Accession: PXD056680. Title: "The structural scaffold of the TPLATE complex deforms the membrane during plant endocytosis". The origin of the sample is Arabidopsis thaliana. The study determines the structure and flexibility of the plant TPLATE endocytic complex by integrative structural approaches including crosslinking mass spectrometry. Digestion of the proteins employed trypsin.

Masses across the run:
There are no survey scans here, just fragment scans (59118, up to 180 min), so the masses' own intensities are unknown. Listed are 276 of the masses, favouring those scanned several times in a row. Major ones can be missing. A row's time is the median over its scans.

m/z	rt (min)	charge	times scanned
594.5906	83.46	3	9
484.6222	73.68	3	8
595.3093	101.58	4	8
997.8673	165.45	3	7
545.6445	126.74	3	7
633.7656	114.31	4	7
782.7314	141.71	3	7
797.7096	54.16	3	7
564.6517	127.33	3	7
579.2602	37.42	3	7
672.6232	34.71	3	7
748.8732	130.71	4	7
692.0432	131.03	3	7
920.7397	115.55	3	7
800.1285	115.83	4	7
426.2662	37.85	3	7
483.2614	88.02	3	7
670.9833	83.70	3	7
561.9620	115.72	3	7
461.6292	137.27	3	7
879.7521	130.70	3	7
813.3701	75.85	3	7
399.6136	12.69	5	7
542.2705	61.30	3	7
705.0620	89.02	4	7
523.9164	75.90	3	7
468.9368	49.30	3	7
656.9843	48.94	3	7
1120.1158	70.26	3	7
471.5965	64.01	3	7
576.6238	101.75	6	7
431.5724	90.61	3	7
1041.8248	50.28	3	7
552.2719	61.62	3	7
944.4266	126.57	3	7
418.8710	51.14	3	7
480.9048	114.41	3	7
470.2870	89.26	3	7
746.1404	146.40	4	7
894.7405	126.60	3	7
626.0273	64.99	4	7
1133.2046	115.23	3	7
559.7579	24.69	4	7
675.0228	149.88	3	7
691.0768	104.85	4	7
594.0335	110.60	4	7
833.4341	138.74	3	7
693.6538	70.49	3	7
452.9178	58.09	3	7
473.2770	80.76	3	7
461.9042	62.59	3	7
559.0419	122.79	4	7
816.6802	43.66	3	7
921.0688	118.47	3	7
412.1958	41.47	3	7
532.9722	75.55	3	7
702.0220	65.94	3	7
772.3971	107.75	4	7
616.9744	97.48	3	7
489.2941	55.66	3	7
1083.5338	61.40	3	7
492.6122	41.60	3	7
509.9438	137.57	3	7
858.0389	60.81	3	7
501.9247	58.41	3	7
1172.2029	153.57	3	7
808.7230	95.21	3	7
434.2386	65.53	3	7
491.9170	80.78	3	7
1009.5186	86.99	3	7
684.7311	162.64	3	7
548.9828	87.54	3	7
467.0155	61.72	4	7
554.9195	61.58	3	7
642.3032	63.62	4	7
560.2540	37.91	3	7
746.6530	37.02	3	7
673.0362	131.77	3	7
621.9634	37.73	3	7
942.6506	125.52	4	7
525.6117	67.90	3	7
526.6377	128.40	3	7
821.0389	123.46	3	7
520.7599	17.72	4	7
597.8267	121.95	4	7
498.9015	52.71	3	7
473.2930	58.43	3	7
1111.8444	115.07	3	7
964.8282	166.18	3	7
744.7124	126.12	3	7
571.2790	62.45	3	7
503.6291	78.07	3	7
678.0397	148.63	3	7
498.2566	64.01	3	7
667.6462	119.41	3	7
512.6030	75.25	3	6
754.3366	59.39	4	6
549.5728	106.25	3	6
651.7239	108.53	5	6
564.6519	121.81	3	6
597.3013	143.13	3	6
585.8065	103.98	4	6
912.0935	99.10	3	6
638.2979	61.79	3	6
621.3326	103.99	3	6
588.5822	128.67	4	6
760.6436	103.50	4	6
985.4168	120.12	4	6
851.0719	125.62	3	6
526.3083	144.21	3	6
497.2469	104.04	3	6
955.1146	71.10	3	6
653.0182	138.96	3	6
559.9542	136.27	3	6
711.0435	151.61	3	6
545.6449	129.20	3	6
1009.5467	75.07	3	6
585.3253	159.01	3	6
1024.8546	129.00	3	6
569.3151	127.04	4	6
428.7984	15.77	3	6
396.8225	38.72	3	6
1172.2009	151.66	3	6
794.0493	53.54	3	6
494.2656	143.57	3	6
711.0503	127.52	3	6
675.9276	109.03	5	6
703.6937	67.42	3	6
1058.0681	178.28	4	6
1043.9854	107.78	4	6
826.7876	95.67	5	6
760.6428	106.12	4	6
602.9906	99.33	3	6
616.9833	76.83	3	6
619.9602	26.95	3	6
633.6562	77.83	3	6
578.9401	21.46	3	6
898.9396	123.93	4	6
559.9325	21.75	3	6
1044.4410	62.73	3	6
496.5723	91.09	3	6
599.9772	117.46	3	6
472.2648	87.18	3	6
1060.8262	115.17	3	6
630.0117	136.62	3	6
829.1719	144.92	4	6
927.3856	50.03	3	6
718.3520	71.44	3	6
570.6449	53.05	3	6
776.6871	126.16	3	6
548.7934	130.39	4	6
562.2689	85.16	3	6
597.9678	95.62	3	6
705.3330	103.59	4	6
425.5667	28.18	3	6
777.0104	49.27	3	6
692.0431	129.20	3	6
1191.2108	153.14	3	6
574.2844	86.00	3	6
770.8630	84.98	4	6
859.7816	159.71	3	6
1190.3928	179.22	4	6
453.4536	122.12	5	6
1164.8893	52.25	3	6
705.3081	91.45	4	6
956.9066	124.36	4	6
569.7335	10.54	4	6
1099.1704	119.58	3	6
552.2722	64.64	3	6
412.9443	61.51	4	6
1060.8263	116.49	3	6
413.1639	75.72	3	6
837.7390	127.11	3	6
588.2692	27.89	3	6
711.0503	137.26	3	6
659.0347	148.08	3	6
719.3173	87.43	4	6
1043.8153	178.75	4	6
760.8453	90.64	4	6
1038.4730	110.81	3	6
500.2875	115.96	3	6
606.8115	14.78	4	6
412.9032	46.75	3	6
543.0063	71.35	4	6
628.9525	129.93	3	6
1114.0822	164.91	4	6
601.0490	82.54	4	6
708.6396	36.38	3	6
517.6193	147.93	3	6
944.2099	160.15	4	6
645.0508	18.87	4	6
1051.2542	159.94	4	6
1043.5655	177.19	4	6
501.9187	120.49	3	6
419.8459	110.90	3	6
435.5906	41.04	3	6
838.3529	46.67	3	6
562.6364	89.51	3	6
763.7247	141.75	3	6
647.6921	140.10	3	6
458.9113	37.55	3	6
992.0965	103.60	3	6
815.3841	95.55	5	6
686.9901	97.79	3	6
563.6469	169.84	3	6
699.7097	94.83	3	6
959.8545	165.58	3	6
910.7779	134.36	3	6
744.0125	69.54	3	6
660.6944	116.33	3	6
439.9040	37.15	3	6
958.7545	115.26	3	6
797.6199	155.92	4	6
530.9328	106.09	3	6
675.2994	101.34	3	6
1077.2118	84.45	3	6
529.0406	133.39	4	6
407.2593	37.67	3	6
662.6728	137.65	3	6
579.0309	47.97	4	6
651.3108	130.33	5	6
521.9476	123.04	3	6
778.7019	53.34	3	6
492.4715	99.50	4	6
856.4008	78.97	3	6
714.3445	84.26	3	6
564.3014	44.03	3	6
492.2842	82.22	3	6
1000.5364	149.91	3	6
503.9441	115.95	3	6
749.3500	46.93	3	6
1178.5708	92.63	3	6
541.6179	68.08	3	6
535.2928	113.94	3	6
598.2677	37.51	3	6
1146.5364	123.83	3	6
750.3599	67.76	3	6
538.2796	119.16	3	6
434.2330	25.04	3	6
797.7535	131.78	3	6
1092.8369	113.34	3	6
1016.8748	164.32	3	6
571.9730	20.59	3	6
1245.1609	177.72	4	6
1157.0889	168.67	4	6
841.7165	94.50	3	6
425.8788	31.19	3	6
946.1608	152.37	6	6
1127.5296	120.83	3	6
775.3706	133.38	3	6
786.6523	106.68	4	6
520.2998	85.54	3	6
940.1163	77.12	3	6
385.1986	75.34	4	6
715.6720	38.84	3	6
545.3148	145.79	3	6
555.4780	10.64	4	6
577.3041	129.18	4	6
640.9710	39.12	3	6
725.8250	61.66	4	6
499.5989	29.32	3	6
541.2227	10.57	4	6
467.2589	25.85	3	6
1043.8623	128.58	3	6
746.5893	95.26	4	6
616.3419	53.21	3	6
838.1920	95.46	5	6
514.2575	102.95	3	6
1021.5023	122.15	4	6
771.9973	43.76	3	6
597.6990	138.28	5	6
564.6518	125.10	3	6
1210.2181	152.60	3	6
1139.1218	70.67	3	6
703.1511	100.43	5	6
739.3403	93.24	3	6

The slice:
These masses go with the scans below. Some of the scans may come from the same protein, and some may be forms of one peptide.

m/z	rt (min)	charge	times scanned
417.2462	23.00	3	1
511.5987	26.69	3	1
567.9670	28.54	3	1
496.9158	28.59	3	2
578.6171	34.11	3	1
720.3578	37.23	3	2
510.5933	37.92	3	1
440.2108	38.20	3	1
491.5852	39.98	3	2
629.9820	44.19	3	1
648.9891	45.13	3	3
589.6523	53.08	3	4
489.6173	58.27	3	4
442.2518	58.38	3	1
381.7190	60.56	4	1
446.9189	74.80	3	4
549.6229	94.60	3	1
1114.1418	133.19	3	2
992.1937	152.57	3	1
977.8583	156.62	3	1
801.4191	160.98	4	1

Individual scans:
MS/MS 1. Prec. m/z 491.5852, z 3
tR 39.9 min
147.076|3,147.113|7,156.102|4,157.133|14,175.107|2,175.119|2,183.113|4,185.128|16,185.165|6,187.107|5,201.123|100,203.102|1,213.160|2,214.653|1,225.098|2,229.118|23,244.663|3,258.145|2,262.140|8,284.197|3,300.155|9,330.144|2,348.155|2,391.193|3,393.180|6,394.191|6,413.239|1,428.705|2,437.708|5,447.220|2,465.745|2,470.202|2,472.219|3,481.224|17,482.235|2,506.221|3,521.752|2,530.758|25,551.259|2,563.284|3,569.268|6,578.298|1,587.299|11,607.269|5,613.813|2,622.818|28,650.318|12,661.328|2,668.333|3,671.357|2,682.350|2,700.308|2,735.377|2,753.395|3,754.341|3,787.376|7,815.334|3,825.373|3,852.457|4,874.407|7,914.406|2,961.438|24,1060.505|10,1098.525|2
Rank 1: DIALVSSHSAVMDK - high, 99%
Fragment assignments:
m/z 147.113: y1
m/z 157.133: IA-CO internal
m/z 185.128: IA internal
m/z 185.165: LV-CO internal
m/z 187.107: VS internal
m/z 201.123: a2
m/z 213.160: LV internal
m/z 225.098: SH internal
m/z 229.118: b2
m/z 258.145: SAV internal
m/z 262.140: y2
m/z 284.197: ALV internal
m/z 300.155: b3
m/z 393.180: y3
m/z 394.191: y7^2
m/z 413.239: b4
m/z 428.705: y8-H2O^2
m/z 437.708: y8^2
m/z 472.219: y9-H2O^2
m/z 481.224: y9^2
m/z 521.752: y10-H2O^2
m/z 530.758: y10^2
m/z 563.284: y5
m/z 578.298: y11-H2O^2
m/z 587.299: y11^2
m/z 613.813: y12-H2O^2
m/z 622.818: y12^2
m/z 650.318: y6
m/z 787.376: y7
m/z 874.407: y8
m/z 961.438: y9
m/z 1060.505: y10
Likely co-fragmented peptide: TTPSYVAFTDSER, charge 3, m/z 491.90; its peaks: y1 175.119, b2 203.102, y3 391.193, y4 506.221, y5 607.269, y6 754.341, y7 825.373

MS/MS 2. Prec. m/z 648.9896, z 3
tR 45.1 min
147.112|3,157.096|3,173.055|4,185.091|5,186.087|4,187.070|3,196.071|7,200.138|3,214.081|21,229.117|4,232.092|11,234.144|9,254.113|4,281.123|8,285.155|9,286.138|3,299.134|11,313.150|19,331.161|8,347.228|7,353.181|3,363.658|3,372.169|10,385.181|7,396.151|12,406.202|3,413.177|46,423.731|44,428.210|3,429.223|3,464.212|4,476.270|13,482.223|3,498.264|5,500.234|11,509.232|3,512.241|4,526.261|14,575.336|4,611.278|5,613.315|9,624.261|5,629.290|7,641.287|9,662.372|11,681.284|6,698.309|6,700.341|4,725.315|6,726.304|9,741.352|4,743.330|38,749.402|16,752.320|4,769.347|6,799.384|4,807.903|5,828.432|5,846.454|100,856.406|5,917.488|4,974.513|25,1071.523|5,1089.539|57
Rank 1: (+57.02)-SSVPSNNIDGAPSSVELSK - medium, 75%
Fragment assignments:
m/z 147.112: y1
m/z 157.096: PS-CO internal
m/z 173.055: DG internal
m/z 185.091: PS internal
m/z 214.081: b2-H2O
m/z 229.117: ID internal
m/z 232.092: b2
m/z 234.144: y2
m/z 281.123: PSN-H2O internal
m/z 286.138: IDG internal
m/z 299.134: PSN internal
m/z 313.150: b3-H2O
m/z 331.161: b3
m/z 347.228: y3
m/z 413.177: PSNN internal
m/z 423.731: y8^2
m/z 428.210: b4
m/z 476.270: y4
m/z 500.234: PSSVE internal
m/z 526.261: PSNNI internal
m/z 575.336: y5
m/z 611.278: b6-H2O
m/z 613.315: PSSVEL internal
m/z 629.290: b6
m/z 641.287: PSNNID internal
m/z 662.372: y6
m/z 725.315: b7-H2O
m/z 726.304: b7-NH3
m/z 743.330: b7
m/z 749.402: y7
m/z 799.384: y16-NH3^2
m/z 807.903: y16^2
m/z 828.432: y8-H2O
m/z 846.454: y8
m/z 856.406: b8
m/z 917.488: y9
m/z 974.513: y10
m/z 1071.523: y11-H2O
m/z 1089.539: y11

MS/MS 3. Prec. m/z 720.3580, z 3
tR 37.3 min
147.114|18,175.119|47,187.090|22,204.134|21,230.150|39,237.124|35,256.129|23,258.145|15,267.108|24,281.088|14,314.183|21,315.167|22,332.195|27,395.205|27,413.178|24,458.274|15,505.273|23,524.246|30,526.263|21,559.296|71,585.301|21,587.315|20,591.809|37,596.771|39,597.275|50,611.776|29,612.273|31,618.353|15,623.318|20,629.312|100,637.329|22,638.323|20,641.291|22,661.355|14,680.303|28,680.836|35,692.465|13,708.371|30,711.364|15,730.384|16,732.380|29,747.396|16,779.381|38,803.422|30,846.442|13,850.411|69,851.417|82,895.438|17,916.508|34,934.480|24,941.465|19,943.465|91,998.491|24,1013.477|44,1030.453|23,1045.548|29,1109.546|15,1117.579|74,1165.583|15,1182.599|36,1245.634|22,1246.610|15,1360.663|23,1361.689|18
Rank 1: SSVPSNNIDGAPSSVELSKN(+0.98)R - fairly high, 90%
Fragment assignments:
m/z 175.119: y1
m/z 256.129: b3-H2O
m/z 413.178: PSNN internal
m/z 505.273: y4
m/z 526.263: PSNNI internal
m/z 559.296: y10^2
m/z 618.353: y5
m/z 623.318: y12^2
m/z 629.312: y18^3
m/z 680.836: y13^2
m/z 747.396: y6
m/z 851.417: y16^2
m/z 943.465: y18^2
m/z 1117.579: y10
m/z 1245.634: y12
m/z 1360.663: y13

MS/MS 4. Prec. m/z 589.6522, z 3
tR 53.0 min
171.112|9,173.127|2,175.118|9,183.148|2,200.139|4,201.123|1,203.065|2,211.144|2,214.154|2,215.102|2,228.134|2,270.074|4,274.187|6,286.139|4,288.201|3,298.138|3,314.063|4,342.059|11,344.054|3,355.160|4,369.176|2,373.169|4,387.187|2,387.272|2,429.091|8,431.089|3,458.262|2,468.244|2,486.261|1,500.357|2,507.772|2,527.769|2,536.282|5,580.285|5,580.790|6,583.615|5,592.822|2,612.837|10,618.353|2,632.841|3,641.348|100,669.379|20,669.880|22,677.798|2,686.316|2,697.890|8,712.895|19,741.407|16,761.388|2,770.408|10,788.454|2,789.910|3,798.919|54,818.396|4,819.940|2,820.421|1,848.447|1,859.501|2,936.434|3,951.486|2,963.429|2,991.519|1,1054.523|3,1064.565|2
Rank 1: AVDSLPLPRPSSSE(+57.02)VR - medium, 70%
Fragment assignments:
m/z 171.112: b2
m/z 173.127: SL-CO internal
m/z 175.118: y1
m/z 183.148: LP-CO internal
m/z 201.123: SL internal
m/z 203.065: DS internal
m/z 211.144: LP internal
m/z 215.102: VD internal
m/z 274.187: y2
m/z 286.139: b3
m/z 355.160: b4-H2O
m/z 373.169: b4
m/z 468.244: b5-H2O
m/z 527.769: y9-NH3^2
m/z 536.282: y9^2
m/z 592.822: y10^2
m/z 632.841: y11-NH3^2
m/z 641.348: y11^2
m/z 697.890: y12^2
m/z 741.407: y13^2
m/z 789.910: y14-H2O^2
m/z 798.919: y14^2
m/z 818.396: y7
m/z 848.447: y15^2
m/z 1054.523: y9-NH3

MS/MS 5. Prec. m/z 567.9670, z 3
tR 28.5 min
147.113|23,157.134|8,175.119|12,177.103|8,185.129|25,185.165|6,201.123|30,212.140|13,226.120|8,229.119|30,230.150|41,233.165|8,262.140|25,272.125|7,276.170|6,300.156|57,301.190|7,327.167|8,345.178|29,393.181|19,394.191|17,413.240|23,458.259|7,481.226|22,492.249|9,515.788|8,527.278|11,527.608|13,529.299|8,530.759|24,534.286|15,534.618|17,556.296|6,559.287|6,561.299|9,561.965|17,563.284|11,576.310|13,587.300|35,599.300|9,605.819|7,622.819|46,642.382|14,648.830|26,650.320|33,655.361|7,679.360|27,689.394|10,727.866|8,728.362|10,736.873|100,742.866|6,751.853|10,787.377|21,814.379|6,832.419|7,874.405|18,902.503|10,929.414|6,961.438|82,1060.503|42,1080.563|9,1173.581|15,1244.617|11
Relative to scan 1, the neutral mass is about 229.15 Da heavier. The peaks in common include scan 1's y7^2, y8, y9, y9^2, y10, y10^2, y11^2 and y12^2. Shifted by that mass: scan 1's b2 to 458.259 (b4 here), b3 to 529.299 (b5 here), b4 to 642.382 (b6 here).
Rank 1: TKDIALVSSHSAVMDK - high, 99%
Fragment assignments:
m/z 147.113: y1
m/z 157.134: IA-CO internal
m/z 185.129: IA internal
m/z 201.123: DI-CO internal
m/z 212.140: b2-H2O
m/z 229.119: DI internal
m/z 230.150: b2
m/z 262.140: y2
m/z 300.156: DIA internal
m/z 327.167: b3-H2O
m/z 345.178: b3
m/z 393.181: y3
m/z 394.191: y7^2
m/z 413.240: DIAL internal
m/z 458.259: b4
m/z 481.226: y9^2
m/z 492.249: y4
m/z 529.299: b5
m/z 530.759: y10^2
m/z 534.286: y15^3
m/z 534.618: y15^3+i
m/z 561.299: b11-H2O^2
m/z 561.965: prec-H2O^3
m/z 563.284: y5
m/z 587.300: y11^2
m/z 605.819: b12^2
m/z 622.819: y12^2
m/z 642.382: b6
m/z 650.320: y6
m/z 655.361: b13^2
m/z 679.360: y13^2
m/z 727.866: y14-H2O^2
m/z 728.362: y14-NH3^2
m/z 736.873: y14^2
m/z 787.377: y7
m/z 874.405: y8
m/z 961.438: y9
m/z 1060.503: y10
m/z 1173.581: y11
m/z 1244.617: y12

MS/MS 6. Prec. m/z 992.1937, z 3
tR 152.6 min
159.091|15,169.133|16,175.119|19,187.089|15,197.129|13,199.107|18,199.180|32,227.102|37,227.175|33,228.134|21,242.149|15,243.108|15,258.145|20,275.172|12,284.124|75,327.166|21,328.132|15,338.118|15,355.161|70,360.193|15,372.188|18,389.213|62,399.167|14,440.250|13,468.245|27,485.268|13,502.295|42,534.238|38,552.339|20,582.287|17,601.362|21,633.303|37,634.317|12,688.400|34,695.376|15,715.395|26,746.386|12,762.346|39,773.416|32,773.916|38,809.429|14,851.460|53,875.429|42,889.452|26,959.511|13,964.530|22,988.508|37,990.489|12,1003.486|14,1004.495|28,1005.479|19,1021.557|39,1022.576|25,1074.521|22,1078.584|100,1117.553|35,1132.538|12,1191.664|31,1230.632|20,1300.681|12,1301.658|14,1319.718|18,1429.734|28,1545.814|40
Rank 1: unassigned

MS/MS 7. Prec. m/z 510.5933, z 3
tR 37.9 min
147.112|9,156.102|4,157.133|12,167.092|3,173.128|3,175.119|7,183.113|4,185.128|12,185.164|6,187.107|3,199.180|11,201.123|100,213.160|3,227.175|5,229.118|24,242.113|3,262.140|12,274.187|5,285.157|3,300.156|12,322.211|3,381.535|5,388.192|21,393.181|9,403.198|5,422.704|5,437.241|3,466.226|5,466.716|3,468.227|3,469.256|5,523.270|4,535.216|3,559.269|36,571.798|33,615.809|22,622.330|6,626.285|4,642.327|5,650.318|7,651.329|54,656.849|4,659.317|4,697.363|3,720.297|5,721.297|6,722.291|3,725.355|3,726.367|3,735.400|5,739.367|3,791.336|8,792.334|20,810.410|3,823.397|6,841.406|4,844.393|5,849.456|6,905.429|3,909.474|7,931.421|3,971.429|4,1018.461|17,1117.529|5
Against scan 1, this peptide measures about 57.02 Da heavier. Recurring here: that scan's b2, b3, y1, y2, y3 and y6. Shifted by that mass, divided by the ion's charge: that scan's y7 to 844.393, y7^2 to 422.704, y8 to 931.421, y9 to 1018.461, y10 to 1117.529.
Rank 1: DIALVSSH(+57.02)SAVMDK - fairly high, 90%
Fragment assignments:
m/z 147.112: y1
m/z 157.133: IA-CO internal
m/z 185.128: IA internal
m/z 185.164: LV-CO internal
m/z 187.107: VS internal
m/z 201.123: a2
m/z 213.160: LV internal
m/z 229.118: b2
m/z 262.140: y2
m/z 300.156: b3
m/z 393.181: y3
m/z 422.704: y7^2
m/z 559.269: y10^2
m/z 615.809: y11^2
m/z 642.327: y12-H2O^2
m/z 650.318: y6
m/z 651.329: y12^2
m/z 844.393: y7
m/z 931.421: y8
m/z 1018.461: y9
m/z 1117.529: y10

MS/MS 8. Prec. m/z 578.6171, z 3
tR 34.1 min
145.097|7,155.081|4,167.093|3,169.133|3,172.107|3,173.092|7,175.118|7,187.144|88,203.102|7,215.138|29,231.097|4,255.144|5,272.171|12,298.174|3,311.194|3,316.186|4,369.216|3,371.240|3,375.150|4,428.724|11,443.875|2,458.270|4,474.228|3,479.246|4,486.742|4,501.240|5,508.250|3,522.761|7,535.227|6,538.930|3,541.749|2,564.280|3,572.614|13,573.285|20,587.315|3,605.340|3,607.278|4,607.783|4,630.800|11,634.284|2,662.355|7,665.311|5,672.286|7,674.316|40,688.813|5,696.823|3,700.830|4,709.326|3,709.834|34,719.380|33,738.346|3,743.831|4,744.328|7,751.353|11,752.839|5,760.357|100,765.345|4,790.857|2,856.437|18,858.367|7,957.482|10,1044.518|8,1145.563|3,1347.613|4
Rank 1: TLTASDTSTHGGFSVPR - fairly high, 90%
Fragment assignments:
m/z 145.097: TA-CO internal
m/z 155.081: TA-H2O internal
m/z 173.092: TA internal
m/z 175.118: y1
m/z 187.144: a2
m/z 215.138: b2
m/z 255.144: y2-NH3
m/z 272.171: y2
m/z 298.174: b3-H2O
m/z 316.186: b3
m/z 369.216: b4-H2O
m/z 371.240: y3
m/z 375.150: TASD internal
m/z 428.724: y8^2
m/z 458.270: y4
m/z 479.246: y9^2
m/z 522.761: y10^2
m/z 564.280: y11-H2O^2
m/z 572.614: prec-H2O^3
m/z 573.285: y11^2
m/z 605.340: y5
m/z 630.800: y12^2
m/z 662.355: y6
m/z 665.311: y13-H2O^2
m/z 674.316: y13^2
m/z 700.830: y14-H2O^2
m/z 709.834: y14^2
m/z 719.380: y7
m/z 751.353: y15-H2O^2
m/z 760.357: y15^2
m/z 856.437: y8
m/z 957.482: y9
m/z 1044.518: y10
m/z 1145.563: y11
m/z 1347.613: y13

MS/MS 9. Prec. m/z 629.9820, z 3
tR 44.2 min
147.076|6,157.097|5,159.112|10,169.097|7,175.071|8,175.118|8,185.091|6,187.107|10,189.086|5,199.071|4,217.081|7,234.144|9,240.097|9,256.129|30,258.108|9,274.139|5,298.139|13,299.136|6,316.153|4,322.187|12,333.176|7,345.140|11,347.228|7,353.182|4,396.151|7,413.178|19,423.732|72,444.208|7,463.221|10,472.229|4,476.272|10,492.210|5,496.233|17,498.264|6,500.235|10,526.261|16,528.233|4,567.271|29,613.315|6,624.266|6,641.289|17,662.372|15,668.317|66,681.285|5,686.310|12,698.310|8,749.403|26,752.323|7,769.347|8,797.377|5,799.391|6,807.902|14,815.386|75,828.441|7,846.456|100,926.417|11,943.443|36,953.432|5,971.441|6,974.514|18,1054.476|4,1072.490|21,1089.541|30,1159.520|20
Relative to scan 3, this peptide measures about 271.13 Da lighter. Shifted by that mass, divided by the ion's charge: that scan's y4 to 234.144 (y2 here), y5 to 347.228 (y3 here), y6 to 476.272 (y4 here), y10 to 846.456 (y8 here), y10^2 to 423.732 (y8^2 here).
Rank 1: SSVPSNNIDGAPSSVELSK - high, 99%
Fragment assignments:
m/z 147.076: a2
m/z 157.097: PS-CO internal
m/z 159.112: SV-CO internal
m/z 169.097: AP internal
m/z 175.071: b2
m/z 185.091: PS internal
m/z 187.107: SV internal
m/z 234.144: y2
m/z 256.129: b3-H2O
m/z 274.139: b3
m/z 299.136: PSN internal
m/z 347.228: y3
m/z 353.182: b4-H2O
m/z 413.178: PSNN internal
m/z 423.732: y8^2
m/z 476.272: y4
m/z 500.235: PSSVE internal
m/z 526.261: PSNNI internal
m/z 613.315: PSSVEL internal
m/z 641.289: PSNNID internal
m/z 662.372: y6
m/z 686.310: b7
m/z 749.403: y7
m/z 799.391: b8
m/z 807.902: y16^2
m/z 828.441: y8-H2O
m/z 846.456: y8
m/z 943.443: a10
m/z 953.432: b10-H2O
m/z 971.441: b10
m/z 974.514: y10
m/z 1089.541: y11

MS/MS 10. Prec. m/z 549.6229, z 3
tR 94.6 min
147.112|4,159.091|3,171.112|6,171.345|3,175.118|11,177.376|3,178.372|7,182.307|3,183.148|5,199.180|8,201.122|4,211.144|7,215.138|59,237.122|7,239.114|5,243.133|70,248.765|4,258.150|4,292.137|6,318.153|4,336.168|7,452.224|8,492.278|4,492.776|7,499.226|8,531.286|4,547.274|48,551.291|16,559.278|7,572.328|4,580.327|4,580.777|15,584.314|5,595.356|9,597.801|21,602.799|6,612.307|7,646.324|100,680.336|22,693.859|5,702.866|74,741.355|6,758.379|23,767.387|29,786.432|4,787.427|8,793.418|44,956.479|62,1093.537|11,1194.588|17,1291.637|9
Rank 1: IELPTHYLEVNYR - high, 99%
Fragment assignments:
m/z 175.118: y1
m/z 183.148: LP-CO internal
m/z 211.144: LP internal
m/z 215.138: a2
m/z 239.114: TH internal
m/z 243.133: b2
m/z 318.153: PTH-H2O internal
m/z 336.168: PTH internal
m/z 452.224: y3
m/z 499.226: PTHY internal
m/z 547.274: y8^2
m/z 551.291: y4
m/z 597.801: y9^2
m/z 646.324: y10^2
m/z 680.336: y5
m/z 693.859: y11-H2O^2
m/z 702.866: y11^2
m/z 741.355: PTHYLE internal
m/z 758.379: y12-H2O^2
m/z 767.387: y12^2
m/z 793.418: y6
m/z 956.479: y7
m/z 1093.537: y8
m/z 1194.588: y9
m/z 1291.637: y10

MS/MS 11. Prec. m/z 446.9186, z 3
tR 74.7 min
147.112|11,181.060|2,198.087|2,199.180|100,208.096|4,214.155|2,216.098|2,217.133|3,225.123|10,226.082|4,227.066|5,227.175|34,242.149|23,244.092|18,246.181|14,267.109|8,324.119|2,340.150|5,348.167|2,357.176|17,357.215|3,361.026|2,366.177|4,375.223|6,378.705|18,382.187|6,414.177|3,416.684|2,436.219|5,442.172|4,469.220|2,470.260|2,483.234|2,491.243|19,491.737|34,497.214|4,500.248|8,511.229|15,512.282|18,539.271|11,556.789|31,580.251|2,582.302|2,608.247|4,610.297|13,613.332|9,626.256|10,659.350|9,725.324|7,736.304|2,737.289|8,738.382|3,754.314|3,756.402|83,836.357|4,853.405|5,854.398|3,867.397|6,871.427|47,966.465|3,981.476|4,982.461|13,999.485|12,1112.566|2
Rank 1: LLLQDPFHEVK - high, 99%
Fragment assignments:
m/z 147.112: y1
m/z 199.180: a2
m/z 214.155: LQ-CO internal
m/z 216.098: QD-CO internal
m/z 227.175: b2
m/z 242.149: LQ internal
m/z 244.092: QD internal
m/z 246.181: y2
m/z 267.109: HE internal
m/z 348.167: HEV-H2O internal
m/z 357.176: LQD internal
m/z 357.215: y3-H2O
m/z 366.177: HEV internal
m/z 375.223: y3
m/z 378.705: y6^2
m/z 382.187: PFH internal
m/z 414.177: FHE internal
m/z 436.219: y7^2
m/z 470.260: LLQD internal
m/z 491.243: y8-H2O^2
m/z 491.737: y8-NH3^2
m/z 497.214: DPFH internal
m/z 500.248: y8^2
m/z 511.229: PFHE internal
m/z 512.282: y4
m/z 556.789: y9^2
m/z 610.297: PFHEV internal
m/z 613.332: y10^2
m/z 659.350: y5
m/z 756.402: y6
m/z 854.398: y7-NH3
m/z 871.427: y7
m/z 981.476: y8-H2O
m/z 982.461: y8-NH3
m/z 999.485: y8
m/z 1112.566: y9

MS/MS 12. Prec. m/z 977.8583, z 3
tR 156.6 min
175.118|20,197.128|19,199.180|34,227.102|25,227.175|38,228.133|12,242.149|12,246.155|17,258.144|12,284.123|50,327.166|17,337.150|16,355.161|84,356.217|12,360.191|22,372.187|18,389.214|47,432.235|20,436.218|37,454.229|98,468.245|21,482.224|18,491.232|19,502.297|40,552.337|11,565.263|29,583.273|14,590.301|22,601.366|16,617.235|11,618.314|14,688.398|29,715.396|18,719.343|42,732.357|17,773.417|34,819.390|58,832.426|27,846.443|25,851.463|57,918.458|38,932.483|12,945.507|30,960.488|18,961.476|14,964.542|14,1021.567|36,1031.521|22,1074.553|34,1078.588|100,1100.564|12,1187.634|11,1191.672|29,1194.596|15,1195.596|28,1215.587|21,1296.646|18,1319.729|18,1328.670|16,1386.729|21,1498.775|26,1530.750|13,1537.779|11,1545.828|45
Rank 1: LLEPVYMVEIQAPEGALGGIYSVLNQK - high, 99%
Fragment assignments:
m/z 197.128: PV internal
m/z 199.180: a2
m/z 227.102: EP internal
m/z 227.175: b2
m/z 228.133: LN internal
m/z 242.149: IQ internal
m/z 258.144: y2-NH3
m/z 284.123: PEG internal
m/z 355.161: APEG internal
m/z 356.217: b3
m/z 360.191: PVY internal
m/z 372.187: y3-NH3
m/z 389.214: y3
m/z 468.245: PEGAL internal
m/z 491.232: PVYM internal
m/z 502.297: y4
m/z 552.337: b5
m/z 590.301: PVYMV internal
m/z 601.366: y5
m/z 688.398: y6
m/z 715.396: b6
m/z 719.343: PVYMVE internal
m/z 773.417: y15^2
m/z 846.443: b7
m/z 851.463: y7
m/z 945.507: b8
m/z 964.542: y8
m/z 1021.567: y9
m/z 1074.553: b9
m/z 1078.588: y10
m/z 1100.564: y21-NH3^2
m/z 1187.634: b10
m/z 1191.672: y11
m/z 1319.729: y13
m/z 1386.729: b12
m/z 1545.828: y15

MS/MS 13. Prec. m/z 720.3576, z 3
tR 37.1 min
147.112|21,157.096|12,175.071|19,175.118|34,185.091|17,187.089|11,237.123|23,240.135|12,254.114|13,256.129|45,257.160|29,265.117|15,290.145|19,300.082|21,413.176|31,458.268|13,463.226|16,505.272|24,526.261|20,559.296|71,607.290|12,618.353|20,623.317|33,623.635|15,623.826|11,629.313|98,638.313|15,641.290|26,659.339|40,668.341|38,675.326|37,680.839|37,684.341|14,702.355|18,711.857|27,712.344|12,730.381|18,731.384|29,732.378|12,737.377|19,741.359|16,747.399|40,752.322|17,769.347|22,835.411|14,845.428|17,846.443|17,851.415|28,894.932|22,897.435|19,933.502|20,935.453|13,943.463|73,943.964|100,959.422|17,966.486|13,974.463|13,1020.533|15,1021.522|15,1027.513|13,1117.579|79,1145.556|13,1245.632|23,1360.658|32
The same precursor as scan 3 and at about the same time. Shared peaks include scan 3's y10^2, y12, y12^2, y13, y13^2, y16^2, y18^2 and y18^3.
Rank 1: SSVPSNNIDGAPSSVELSKN(+0.98)R - high, 99%
Fragment assignments:
m/z 157.096: PS-CO internal
m/z 175.071: b2
m/z 175.118: y1
m/z 185.091: PS internal
m/z 256.129: b3-H2O
m/z 290.145: y2
m/z 413.176: PSNN internal
m/z 505.272: y4
m/z 526.261: PSNNI internal
m/z 559.296: y10^2
m/z 618.353: y5
m/z 623.317: y12^2
m/z 629.313: y18^3
m/z 641.290: PSNNID internal
m/z 680.839: y13^2
m/z 730.381: y6-NH3
m/z 737.377: y14^2
m/z 747.399: y6
m/z 851.415: y16^2
m/z 894.932: y17^2
m/z 933.502: y8
m/z 935.453: b19^2
m/z 943.463: y18^2
m/z 943.964: y18^2+i
m/z 1020.533: y9
m/z 1027.513: y20-H2O^2
m/z 1117.579: y10
m/z 1245.632: y12
m/z 1360.658: y13

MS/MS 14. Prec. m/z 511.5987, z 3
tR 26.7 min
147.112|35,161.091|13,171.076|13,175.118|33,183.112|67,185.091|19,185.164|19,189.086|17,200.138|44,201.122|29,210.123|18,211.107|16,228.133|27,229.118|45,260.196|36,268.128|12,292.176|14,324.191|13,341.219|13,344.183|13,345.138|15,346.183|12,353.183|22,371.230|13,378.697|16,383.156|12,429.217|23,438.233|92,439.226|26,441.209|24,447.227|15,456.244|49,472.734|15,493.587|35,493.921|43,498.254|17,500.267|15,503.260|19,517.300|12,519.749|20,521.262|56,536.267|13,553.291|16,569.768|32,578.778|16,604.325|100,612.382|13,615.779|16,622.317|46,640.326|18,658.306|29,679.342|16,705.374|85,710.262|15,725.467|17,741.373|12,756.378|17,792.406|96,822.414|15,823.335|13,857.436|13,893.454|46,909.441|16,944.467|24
Rank 1: QVIDPSTSTSQEIK - high, 99%
Fragment assignments:
m/z 147.112: y1
m/z 161.091: ST-CO internal
m/z 171.076: ST-H2O internal
m/z 185.091: PS internal
m/z 189.086: ST internal
m/z 200.138: a2
m/z 201.122: ID-CO internal
m/z 210.123: b2-H2O
m/z 211.107: b2-NH3
m/z 228.133: b2
m/z 229.118: ID internal
m/z 260.196: y2
m/z 324.191: b3-NH3
m/z 341.219: b3
m/z 344.183: y6-H2O^2
m/z 345.138: SQE internal
m/z 371.230: y3-H2O
m/z 438.233: b4-H2O
m/z 447.227: y8^2
m/z 456.244: b4
m/z 500.267: y4-NH3
m/z 517.300: y4
m/z 536.267: b5-NH3
m/z 553.291: b5
m/z 604.325: y5
m/z 622.317: b6-H2O
m/z 640.326: b6
m/z 705.374: y6
m/z 741.373: b7
m/z 792.406: y7
m/z 893.454: y8

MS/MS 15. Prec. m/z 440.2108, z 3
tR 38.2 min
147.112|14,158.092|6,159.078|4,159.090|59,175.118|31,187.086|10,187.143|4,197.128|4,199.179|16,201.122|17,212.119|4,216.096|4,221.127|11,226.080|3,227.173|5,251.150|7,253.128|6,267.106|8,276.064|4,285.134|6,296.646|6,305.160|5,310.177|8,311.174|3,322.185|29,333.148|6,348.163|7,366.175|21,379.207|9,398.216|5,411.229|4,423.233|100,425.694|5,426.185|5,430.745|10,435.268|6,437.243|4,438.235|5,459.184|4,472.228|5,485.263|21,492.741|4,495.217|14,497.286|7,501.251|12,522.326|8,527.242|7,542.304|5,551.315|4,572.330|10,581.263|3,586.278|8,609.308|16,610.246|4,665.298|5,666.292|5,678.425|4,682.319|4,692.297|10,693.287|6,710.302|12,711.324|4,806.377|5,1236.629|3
Rank 1: DLHENTWTFR - high, 99%
Fragment assignments:
m/z 158.092: y1-NH3
m/z 159.090: imm. W
m/z 175.118: y1
m/z 201.122: a2
m/z 212.119: y3^2
m/z 216.096: NT internal
m/z 251.150: LH internal
m/z 267.106: HE internal
m/z 296.646: y4-NH3^2
m/z 305.160: y4^2
m/z 322.185: y2
m/z 348.163: b3-H2O
m/z 366.175: b3
m/z 423.233: y3
m/z 495.217: b4
m/z 609.308: y4
m/z 692.297: b6-H2O
m/z 693.287: b6-NH3
m/z 710.302: b6
m/z 806.377: y6-H2O

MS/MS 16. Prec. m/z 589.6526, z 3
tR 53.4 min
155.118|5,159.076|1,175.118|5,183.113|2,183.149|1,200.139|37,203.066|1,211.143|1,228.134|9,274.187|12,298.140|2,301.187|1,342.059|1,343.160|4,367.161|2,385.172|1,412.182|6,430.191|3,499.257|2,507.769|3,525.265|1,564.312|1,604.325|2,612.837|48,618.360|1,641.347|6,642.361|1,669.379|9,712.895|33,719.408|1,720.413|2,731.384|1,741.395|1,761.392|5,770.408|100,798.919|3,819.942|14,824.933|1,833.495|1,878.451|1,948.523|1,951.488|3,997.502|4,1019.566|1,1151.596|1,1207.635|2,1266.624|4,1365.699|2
Rank 1: (+57.02)-AVDSLPLPRPSSSEVR - fairly high, 85%
Fragment assignments:
m/z 175.118: y1
m/z 183.149: LP-CO internal
m/z 200.139: a2
m/z 203.066: DS internal
m/z 211.143: LP internal
m/z 228.134: b2
m/z 274.187: y2
m/z 343.160: b3
m/z 412.182: b4-H2O
m/z 430.191: b4
m/z 499.257: y9-NH3^2
m/z 507.769: y9^2
m/z 525.265: b5-H2O
m/z 564.312: y10^2
m/z 604.325: y11-NH3^2
m/z 612.837: y11^2
m/z 669.379: y12^2
m/z 712.895: y13^2
m/z 770.408: y14^2
m/z 819.942: y15^2
m/z 997.502: y9-NH3
m/z 1207.635: y11-NH3

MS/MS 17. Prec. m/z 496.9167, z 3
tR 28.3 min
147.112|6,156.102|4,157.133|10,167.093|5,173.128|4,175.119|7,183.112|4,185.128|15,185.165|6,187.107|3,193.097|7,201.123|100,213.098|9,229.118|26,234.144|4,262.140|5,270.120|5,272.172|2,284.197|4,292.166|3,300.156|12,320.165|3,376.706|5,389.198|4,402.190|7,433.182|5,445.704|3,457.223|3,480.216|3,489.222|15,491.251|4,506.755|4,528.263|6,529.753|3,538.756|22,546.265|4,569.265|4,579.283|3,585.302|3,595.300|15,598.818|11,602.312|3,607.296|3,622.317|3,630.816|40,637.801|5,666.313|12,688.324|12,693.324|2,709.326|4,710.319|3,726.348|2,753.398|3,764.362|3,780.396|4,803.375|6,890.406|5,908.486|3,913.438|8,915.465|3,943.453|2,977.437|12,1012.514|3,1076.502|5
Against scan 1, the neutral mass is about 15.99 Da heavier. The peaks in common include that scan's b2, b3, y1 and y2. Shifted by that mass, divided by the ion's charge: scan 1's y5 to 579.283, y6 to 666.313, y7 to 803.375, y7^2 to 402.190, y8 to 890.406.
Rank 1: DIALVSSHSAVM(+15.99)DK - high, 99%
Fragment assignments:
m/z 147.112: y1
m/z 157.133: IA-CO internal
m/z 185.128: IA internal
m/z 187.107: VS internal
m/z 201.123: a2
m/z 229.118: b2
m/z 262.140: y2
m/z 284.197: ALV internal
m/z 300.156: b3
m/z 402.190: y7^2
m/z 445.704: y8^2
m/z 457.223: y9-CH4SO^2
m/z 480.216: y9-H2O^2
m/z 489.222: y9^2
m/z 491.251: b10^2
m/z 506.755: y10-CH4SO^2
m/z 529.753: y10-H2O^2
m/z 538.756: y10^2
m/z 579.283: y5
m/z 595.300: y11^2
m/z 598.818: y12-CH4SO^2
m/z 602.312: y6-CH4SO
m/z 630.816: y12^2
m/z 666.313: y6
m/z 803.375: y7
m/z 890.406: y8
m/z 913.438: y9-CH4SO
m/z 977.437: y9
m/z 1076.502: y10

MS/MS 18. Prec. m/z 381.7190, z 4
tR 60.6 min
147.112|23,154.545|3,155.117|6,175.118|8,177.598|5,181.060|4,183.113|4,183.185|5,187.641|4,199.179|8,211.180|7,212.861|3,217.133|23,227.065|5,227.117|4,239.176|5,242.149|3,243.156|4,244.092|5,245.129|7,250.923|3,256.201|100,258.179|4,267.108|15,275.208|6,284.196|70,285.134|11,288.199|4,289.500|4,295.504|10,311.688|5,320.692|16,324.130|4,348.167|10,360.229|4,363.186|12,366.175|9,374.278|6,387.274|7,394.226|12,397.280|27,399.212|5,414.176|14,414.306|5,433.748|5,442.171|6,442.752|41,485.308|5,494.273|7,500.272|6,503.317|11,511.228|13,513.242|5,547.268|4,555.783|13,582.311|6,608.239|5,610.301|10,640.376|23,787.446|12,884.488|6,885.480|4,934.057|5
Rank 1: (+57.02)-LLLQDPFHEVKK - medium, 70%
Fragment assignments:
m/z 147.112: y1
m/z 187.641: y3^2
m/z 217.133: PF-CO internal
m/z 242.149: LQ internal
m/z 243.156: y4-H2O^2
m/z 244.092: QD internal
m/z 245.129: PF internal
m/z 256.201: a2
m/z 258.179: y2-NH3
m/z 267.108: HE internal
m/z 275.208: y2
m/z 284.196: b2
m/z 285.134: FH internal
m/z 295.504: y7^3
m/z 311.688: y5-H2O^2
m/z 320.692: y5^2
m/z 348.167: HEV-H2O internal
m/z 366.175: HEV internal
m/z 374.278: y3
m/z 394.226: y6^2
m/z 397.280: b3
m/z 414.176: FHE internal
m/z 433.748: y7-H2O^2
m/z 442.752: y7^2
m/z 485.308: y4-H2O
m/z 494.273: HEVK internal
m/z 503.317: y4
m/z 511.228: PFHE internal
m/z 513.242: FHEV internal
m/z 555.783: y9-NH3^2
m/z 610.301: PFHEV internal
m/z 787.446: y6
m/z 884.488: b7

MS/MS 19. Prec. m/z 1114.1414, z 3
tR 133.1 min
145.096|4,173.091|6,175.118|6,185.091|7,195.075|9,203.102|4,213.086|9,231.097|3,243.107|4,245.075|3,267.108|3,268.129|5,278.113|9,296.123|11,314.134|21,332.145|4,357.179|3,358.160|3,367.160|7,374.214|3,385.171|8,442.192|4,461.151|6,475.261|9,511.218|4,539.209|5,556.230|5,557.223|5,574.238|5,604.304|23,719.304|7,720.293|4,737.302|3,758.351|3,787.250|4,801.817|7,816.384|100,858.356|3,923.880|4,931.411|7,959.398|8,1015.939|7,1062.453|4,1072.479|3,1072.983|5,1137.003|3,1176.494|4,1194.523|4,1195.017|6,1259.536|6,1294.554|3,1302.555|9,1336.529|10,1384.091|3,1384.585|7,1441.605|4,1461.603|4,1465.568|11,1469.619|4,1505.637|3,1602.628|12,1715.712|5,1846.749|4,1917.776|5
Rank 1: ETTAGNYSEDEIIAMLHEC(+57.02)NMDPDETAQR - high, 99%
Fragment assignments:
m/z 145.096: TA-CO internal
m/z 173.091: TA internal
m/z 175.118: y1
m/z 203.102: a2
m/z 213.086: b2-H2O
m/z 231.097: b2
m/z 243.107: AGN internal
m/z 245.075: ED internal
m/z 267.108: HE internal
m/z 278.113: NY internal
m/z 314.134: b3-H2O
m/z 332.145: b3
m/z 358.160: DEI internal
m/z 374.214: y3
m/z 385.171: b4-H2O
m/z 442.192: b5-H2O
m/z 461.151: SEDE internal
m/z 475.261: y4
m/z 556.230: b6-H2O
m/z 557.223: b6-NH3
m/z 604.304: y5
m/z 719.304: b7-H2O
m/z 737.302: b7
m/z 801.817: y13^2
m/z 816.384: y7
m/z 858.356: y14^2
m/z 923.880: y15^2
m/z 931.411: y8
m/z 959.398: y16^2
m/z 1015.939: y17^2
m/z 1062.453: y9
m/z 1072.479: y18^2
m/z 1072.983: y18^2+i
m/z 1137.003: y19^2
m/z 1176.494: y10
m/z 1194.523: y20^2
m/z 1195.017: y20^2+i
m/z 1302.555: y22^2
m/z 1336.529: y11
m/z 1384.091: y23^2
m/z 1384.585: y23^2+i
m/z 1465.568: y12
m/z 1469.619: y25^2
m/z 1602.628: y13
m/z 1715.712: y14
m/z 1846.749: y15
m/z 1917.776: y16

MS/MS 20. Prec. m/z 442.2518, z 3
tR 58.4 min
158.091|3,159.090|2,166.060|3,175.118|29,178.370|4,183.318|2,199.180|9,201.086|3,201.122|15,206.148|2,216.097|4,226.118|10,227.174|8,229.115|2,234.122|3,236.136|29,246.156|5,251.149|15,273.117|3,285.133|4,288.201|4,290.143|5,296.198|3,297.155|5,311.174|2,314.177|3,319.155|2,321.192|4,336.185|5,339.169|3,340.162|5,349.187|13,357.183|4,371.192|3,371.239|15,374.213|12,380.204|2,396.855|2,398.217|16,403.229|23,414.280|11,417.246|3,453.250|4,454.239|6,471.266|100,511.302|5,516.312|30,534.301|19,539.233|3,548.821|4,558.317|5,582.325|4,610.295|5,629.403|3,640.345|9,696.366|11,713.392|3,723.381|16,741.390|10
Rank 1: LHFLETIPQAR - high, 99%
Fragment assignments:
m/z 158.091: y1-NH3
m/z 175.118: y1
m/z 226.118: PQ internal
m/z 236.136: y4^2
m/z 246.156: y2
m/z 251.149: b2
m/z 285.133: HF internal
m/z 297.155: PQA internal
m/z 357.183: y3-NH3
m/z 374.213: y3
m/z 380.204: b3-H2O
m/z 398.217: b3
m/z 454.239: y4-NH3
m/z 471.266: y4
m/z 511.302: b4
m/z 640.345: b5
m/z 713.392: a6
m/z 723.381: b6-H2O
m/z 741.390: b6
Likely co-fragmented peptide: DLKPQNLLIDR, charge 3, m/z 442.26; its peaks: b2 229.115, y2 290.143, y3 403.229, y4 516.312, b5 582.325, b6 696.366

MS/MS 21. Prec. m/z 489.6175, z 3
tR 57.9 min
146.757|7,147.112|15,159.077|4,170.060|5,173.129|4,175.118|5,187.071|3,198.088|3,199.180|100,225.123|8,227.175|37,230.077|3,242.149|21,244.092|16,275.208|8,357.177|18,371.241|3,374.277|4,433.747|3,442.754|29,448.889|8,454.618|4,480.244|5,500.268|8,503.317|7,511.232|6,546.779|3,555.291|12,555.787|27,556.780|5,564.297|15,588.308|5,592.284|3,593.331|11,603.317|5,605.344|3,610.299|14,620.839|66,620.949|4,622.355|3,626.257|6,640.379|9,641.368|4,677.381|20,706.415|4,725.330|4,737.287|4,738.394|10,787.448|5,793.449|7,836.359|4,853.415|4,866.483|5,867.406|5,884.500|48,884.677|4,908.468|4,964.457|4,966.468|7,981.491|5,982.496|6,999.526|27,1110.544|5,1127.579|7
Relative to scan 11, this peptide measures about 128.10 Da heavier. The peaks in common include that scan's b2 and y1. Shifted by that mass: that scan's y2 to 374.277 (y3 here), y3 to 503.317 (y4 here), y4 to 640.379 (y5 here), y5 to 787.448 (y6 here), y6 to 884.500 (y7 here).
Rank 1: LLLQDPFHEVKK - high, 99%
Fragment assignments:
m/z 147.112: y1
m/z 199.180: a2
m/z 227.175: b2
m/z 242.149: LQ internal
m/z 244.092: QD internal
m/z 275.208: y2
m/z 357.177: LQD internal
m/z 374.277: y3
m/z 433.747: y7-H2O^2
m/z 442.754: y7^2
m/z 500.268: y8^2
m/z 503.317: y4
m/z 511.232: PFHE internal
m/z 555.291: y9-H2O^2
m/z 555.787: y9-NH3^2
m/z 564.297: y9^2
m/z 588.308: b10-NH3^2
m/z 610.299: PFHEV internal
m/z 620.839: y10^2
m/z 640.379: y5
m/z 677.381: y11^2
m/z 738.394: PFHEVK internal
m/z 787.448: y6
m/z 866.483: y7-H2O
m/z 884.500: y7
m/z 982.496: y8-NH3
m/z 999.526: y8
m/z 1127.579: y9

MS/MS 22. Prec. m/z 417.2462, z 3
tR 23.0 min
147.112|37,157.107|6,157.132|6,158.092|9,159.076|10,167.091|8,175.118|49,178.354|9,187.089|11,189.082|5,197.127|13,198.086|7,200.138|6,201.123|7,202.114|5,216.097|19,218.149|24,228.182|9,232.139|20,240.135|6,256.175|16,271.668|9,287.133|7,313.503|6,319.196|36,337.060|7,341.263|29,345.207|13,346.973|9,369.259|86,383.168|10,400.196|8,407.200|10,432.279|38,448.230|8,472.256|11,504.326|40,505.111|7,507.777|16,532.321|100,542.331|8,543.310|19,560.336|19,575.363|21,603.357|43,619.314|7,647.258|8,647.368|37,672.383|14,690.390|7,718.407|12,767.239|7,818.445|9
Rank 1: RVIYASQITAK - high, 99%
Fragment assignments:
m/z 147.112: y1
m/z 159.076: AS internal
m/z 198.086: SQ-H2O internal
m/z 200.138: y2-H2O
m/z 201.123: y2-NH3
m/z 216.097: SQ internal
m/z 218.149: y2
m/z 228.182: a2
m/z 256.175: b2
m/z 271.668: y5-H2O^2
m/z 287.133: ASQ internal
m/z 319.196: y3
m/z 341.263: a3
m/z 369.259: b3
m/z 432.279: y4
m/z 504.326: a4
m/z 532.321: b4
m/z 542.331: y5-H2O
m/z 543.310: y5-NH3
m/z 560.336: y5
m/z 575.363: a5
m/z 603.357: b5
m/z 647.368: y6
m/z 672.383: b6-H2O
m/z 690.390: b6
m/z 718.407: y7
m/z 818.445: b7

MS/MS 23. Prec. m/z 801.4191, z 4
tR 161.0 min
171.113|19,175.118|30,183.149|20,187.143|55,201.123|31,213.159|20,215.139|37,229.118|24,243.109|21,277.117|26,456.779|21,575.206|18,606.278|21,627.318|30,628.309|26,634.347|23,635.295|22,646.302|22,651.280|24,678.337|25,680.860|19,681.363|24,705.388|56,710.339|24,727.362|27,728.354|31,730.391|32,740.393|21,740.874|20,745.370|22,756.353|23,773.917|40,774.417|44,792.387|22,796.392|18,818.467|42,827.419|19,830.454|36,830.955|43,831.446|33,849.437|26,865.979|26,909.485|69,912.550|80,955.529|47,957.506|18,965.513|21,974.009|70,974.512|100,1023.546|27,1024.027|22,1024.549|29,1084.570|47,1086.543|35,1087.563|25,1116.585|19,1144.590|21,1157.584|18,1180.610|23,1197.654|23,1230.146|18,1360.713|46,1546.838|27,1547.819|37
Rank 1: TLESNTVVAGGGAVESALSVYLEHLATTLGSR - high, 99%
Fragment assignments:
m/z 171.113: VA internal
m/z 175.118: y1
m/z 187.143: a2
m/z 201.123: TV internal
m/z 215.139: b2
m/z 229.118: VE internal
m/z 243.109: AGGG internal
m/z 634.347: y6
m/z 646.302: b6
m/z 680.860: y12^2
m/z 681.363: y12^2+i
m/z 705.388: y7
m/z 727.362: b7-H2O
m/z 728.354: b7-NH3
m/z 730.391: y13^2
m/z 745.370: b7
m/z 773.917: y14^2
m/z 774.417: y14^2+i
m/z 818.467: y8
m/z 827.419: b8-NH3
m/z 830.454: y15^2
m/z 830.955: y15^2+i
m/z 865.979: y16^2
m/z 909.485: y17^2
m/z 955.529: y9
m/z 965.513: y18-NH3^2
m/z 974.009: y18^2
m/z 974.512: y18^2+i
m/z 1023.546: y19^2
m/z 1084.570: y10
m/z 1086.543: b12
m/z 1087.563: y21^2
m/z 1144.590: y23^2
m/z 1157.584: b13
m/z 1180.610: y11-NH3
m/z 1197.654: y11
m/z 1360.713: y12
m/z 1546.838: y14

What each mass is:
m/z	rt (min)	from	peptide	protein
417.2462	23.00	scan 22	RVIYASQITAK	LOS1
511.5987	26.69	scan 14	QVIDPSTSTSQEIK	Flocculation protein (DUF1296) (Q0WUY5)
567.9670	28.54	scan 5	TKDIALVSSHSAVMDK	Flocculation protein (DUF1296) (Q0WUY5)
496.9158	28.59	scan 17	DIALVSSHSAVM(+15.99)DK	Flocculation protein (DUF1296) (Q0WUY5)
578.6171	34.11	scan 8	TLTASDTSTHGGFSVPR	ARF5 (or a close relative)
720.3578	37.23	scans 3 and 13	SSVPSNNIDGAPSSVELSKN(+0.98)R	Flocculation protein (DUF1296) (Q0WUY5)
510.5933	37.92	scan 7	DIALVSSH(+57.02)SAVMDK	Flocculation protein (DUF1296) (Q0WUY5)
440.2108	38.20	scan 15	DLHENTWTFR	ARF5
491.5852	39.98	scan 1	DIALVSSHSAVMDK	Flocculation protein (DUF1296) (Q0WUY5)
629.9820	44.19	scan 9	SSVPSNNIDGAPSSVELSK	Flocculation protein (DUF1296) (Q0WUY5)
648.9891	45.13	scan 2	(+57.02)-SSVPSNNIDGAPSSVELSK (uncertain)	Flocculation protein (DUF1296) (Q0WUY5), if the peptide is right
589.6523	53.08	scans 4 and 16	(+57.02)-AVDSLPLPRPSSSEVR	Flocculation protein (DUF1296) (Q0WUY5)
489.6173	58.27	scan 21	LLLQDPFHEVKK	Flocculation protein (DUF1296) (Q0WUY5)
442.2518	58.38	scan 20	LHFLETIPQAR	RPS4
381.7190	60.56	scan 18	(+57.02)-LLLQDPFHEVKK (uncertain)	Flocculation protein (DUF1296) (Q0WUY5), if the peptide is right
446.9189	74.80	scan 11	LLLQDPFHEVK	Flocculation protein (DUF1296) (Q0WUY5)
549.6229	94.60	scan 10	IELPTHYLEVNYR	RPS4
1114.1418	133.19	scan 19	ETTAGNYSEDEIIAMLHEC(+57.02)NMDPDETAQR	Flocculation protein (DUF1296) (Q0WUY5)
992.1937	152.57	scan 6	no label	-
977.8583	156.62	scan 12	LLEPVYMVEIQAPEGALGGIYSVLNQK	LOS1
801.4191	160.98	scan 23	TLESNTVVAGGGAVESALSVYLEHLATTLGSR	CCT1

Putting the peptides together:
- Scans 1, 3, 5, 7, 9, 11, 13, 14, 16, 17, 19 and 21: 9 peptides of Flocculation protein (DUF1296) (At3g07660, Q0WUY5). These scans cover residues 23-63, 122-151, 181-201 and 215-230 of its 841 residues. Scans 2, 4 and 18 may belong here too.
- Scans 8 and 15: 2 peptides of Auxin response factor 5 (ARF5, P93024). These scans cover residues 161-177 and 202-211 of its 902 residues. 1 of the peptides could also come from a close relative.
- Scans 10 and 20: 2 peptides of Small ribosomal subunit protein uS4m (RPS4, Q31708). These scans cover residues 114-124 and 312-324 of its 362 residues.
- Scans 12 and 22: 2 peptides of Elongation factor 2 (LOS1, Q9ASR1). These scans cover residues 712-722 and 725-751 of its 843 residues.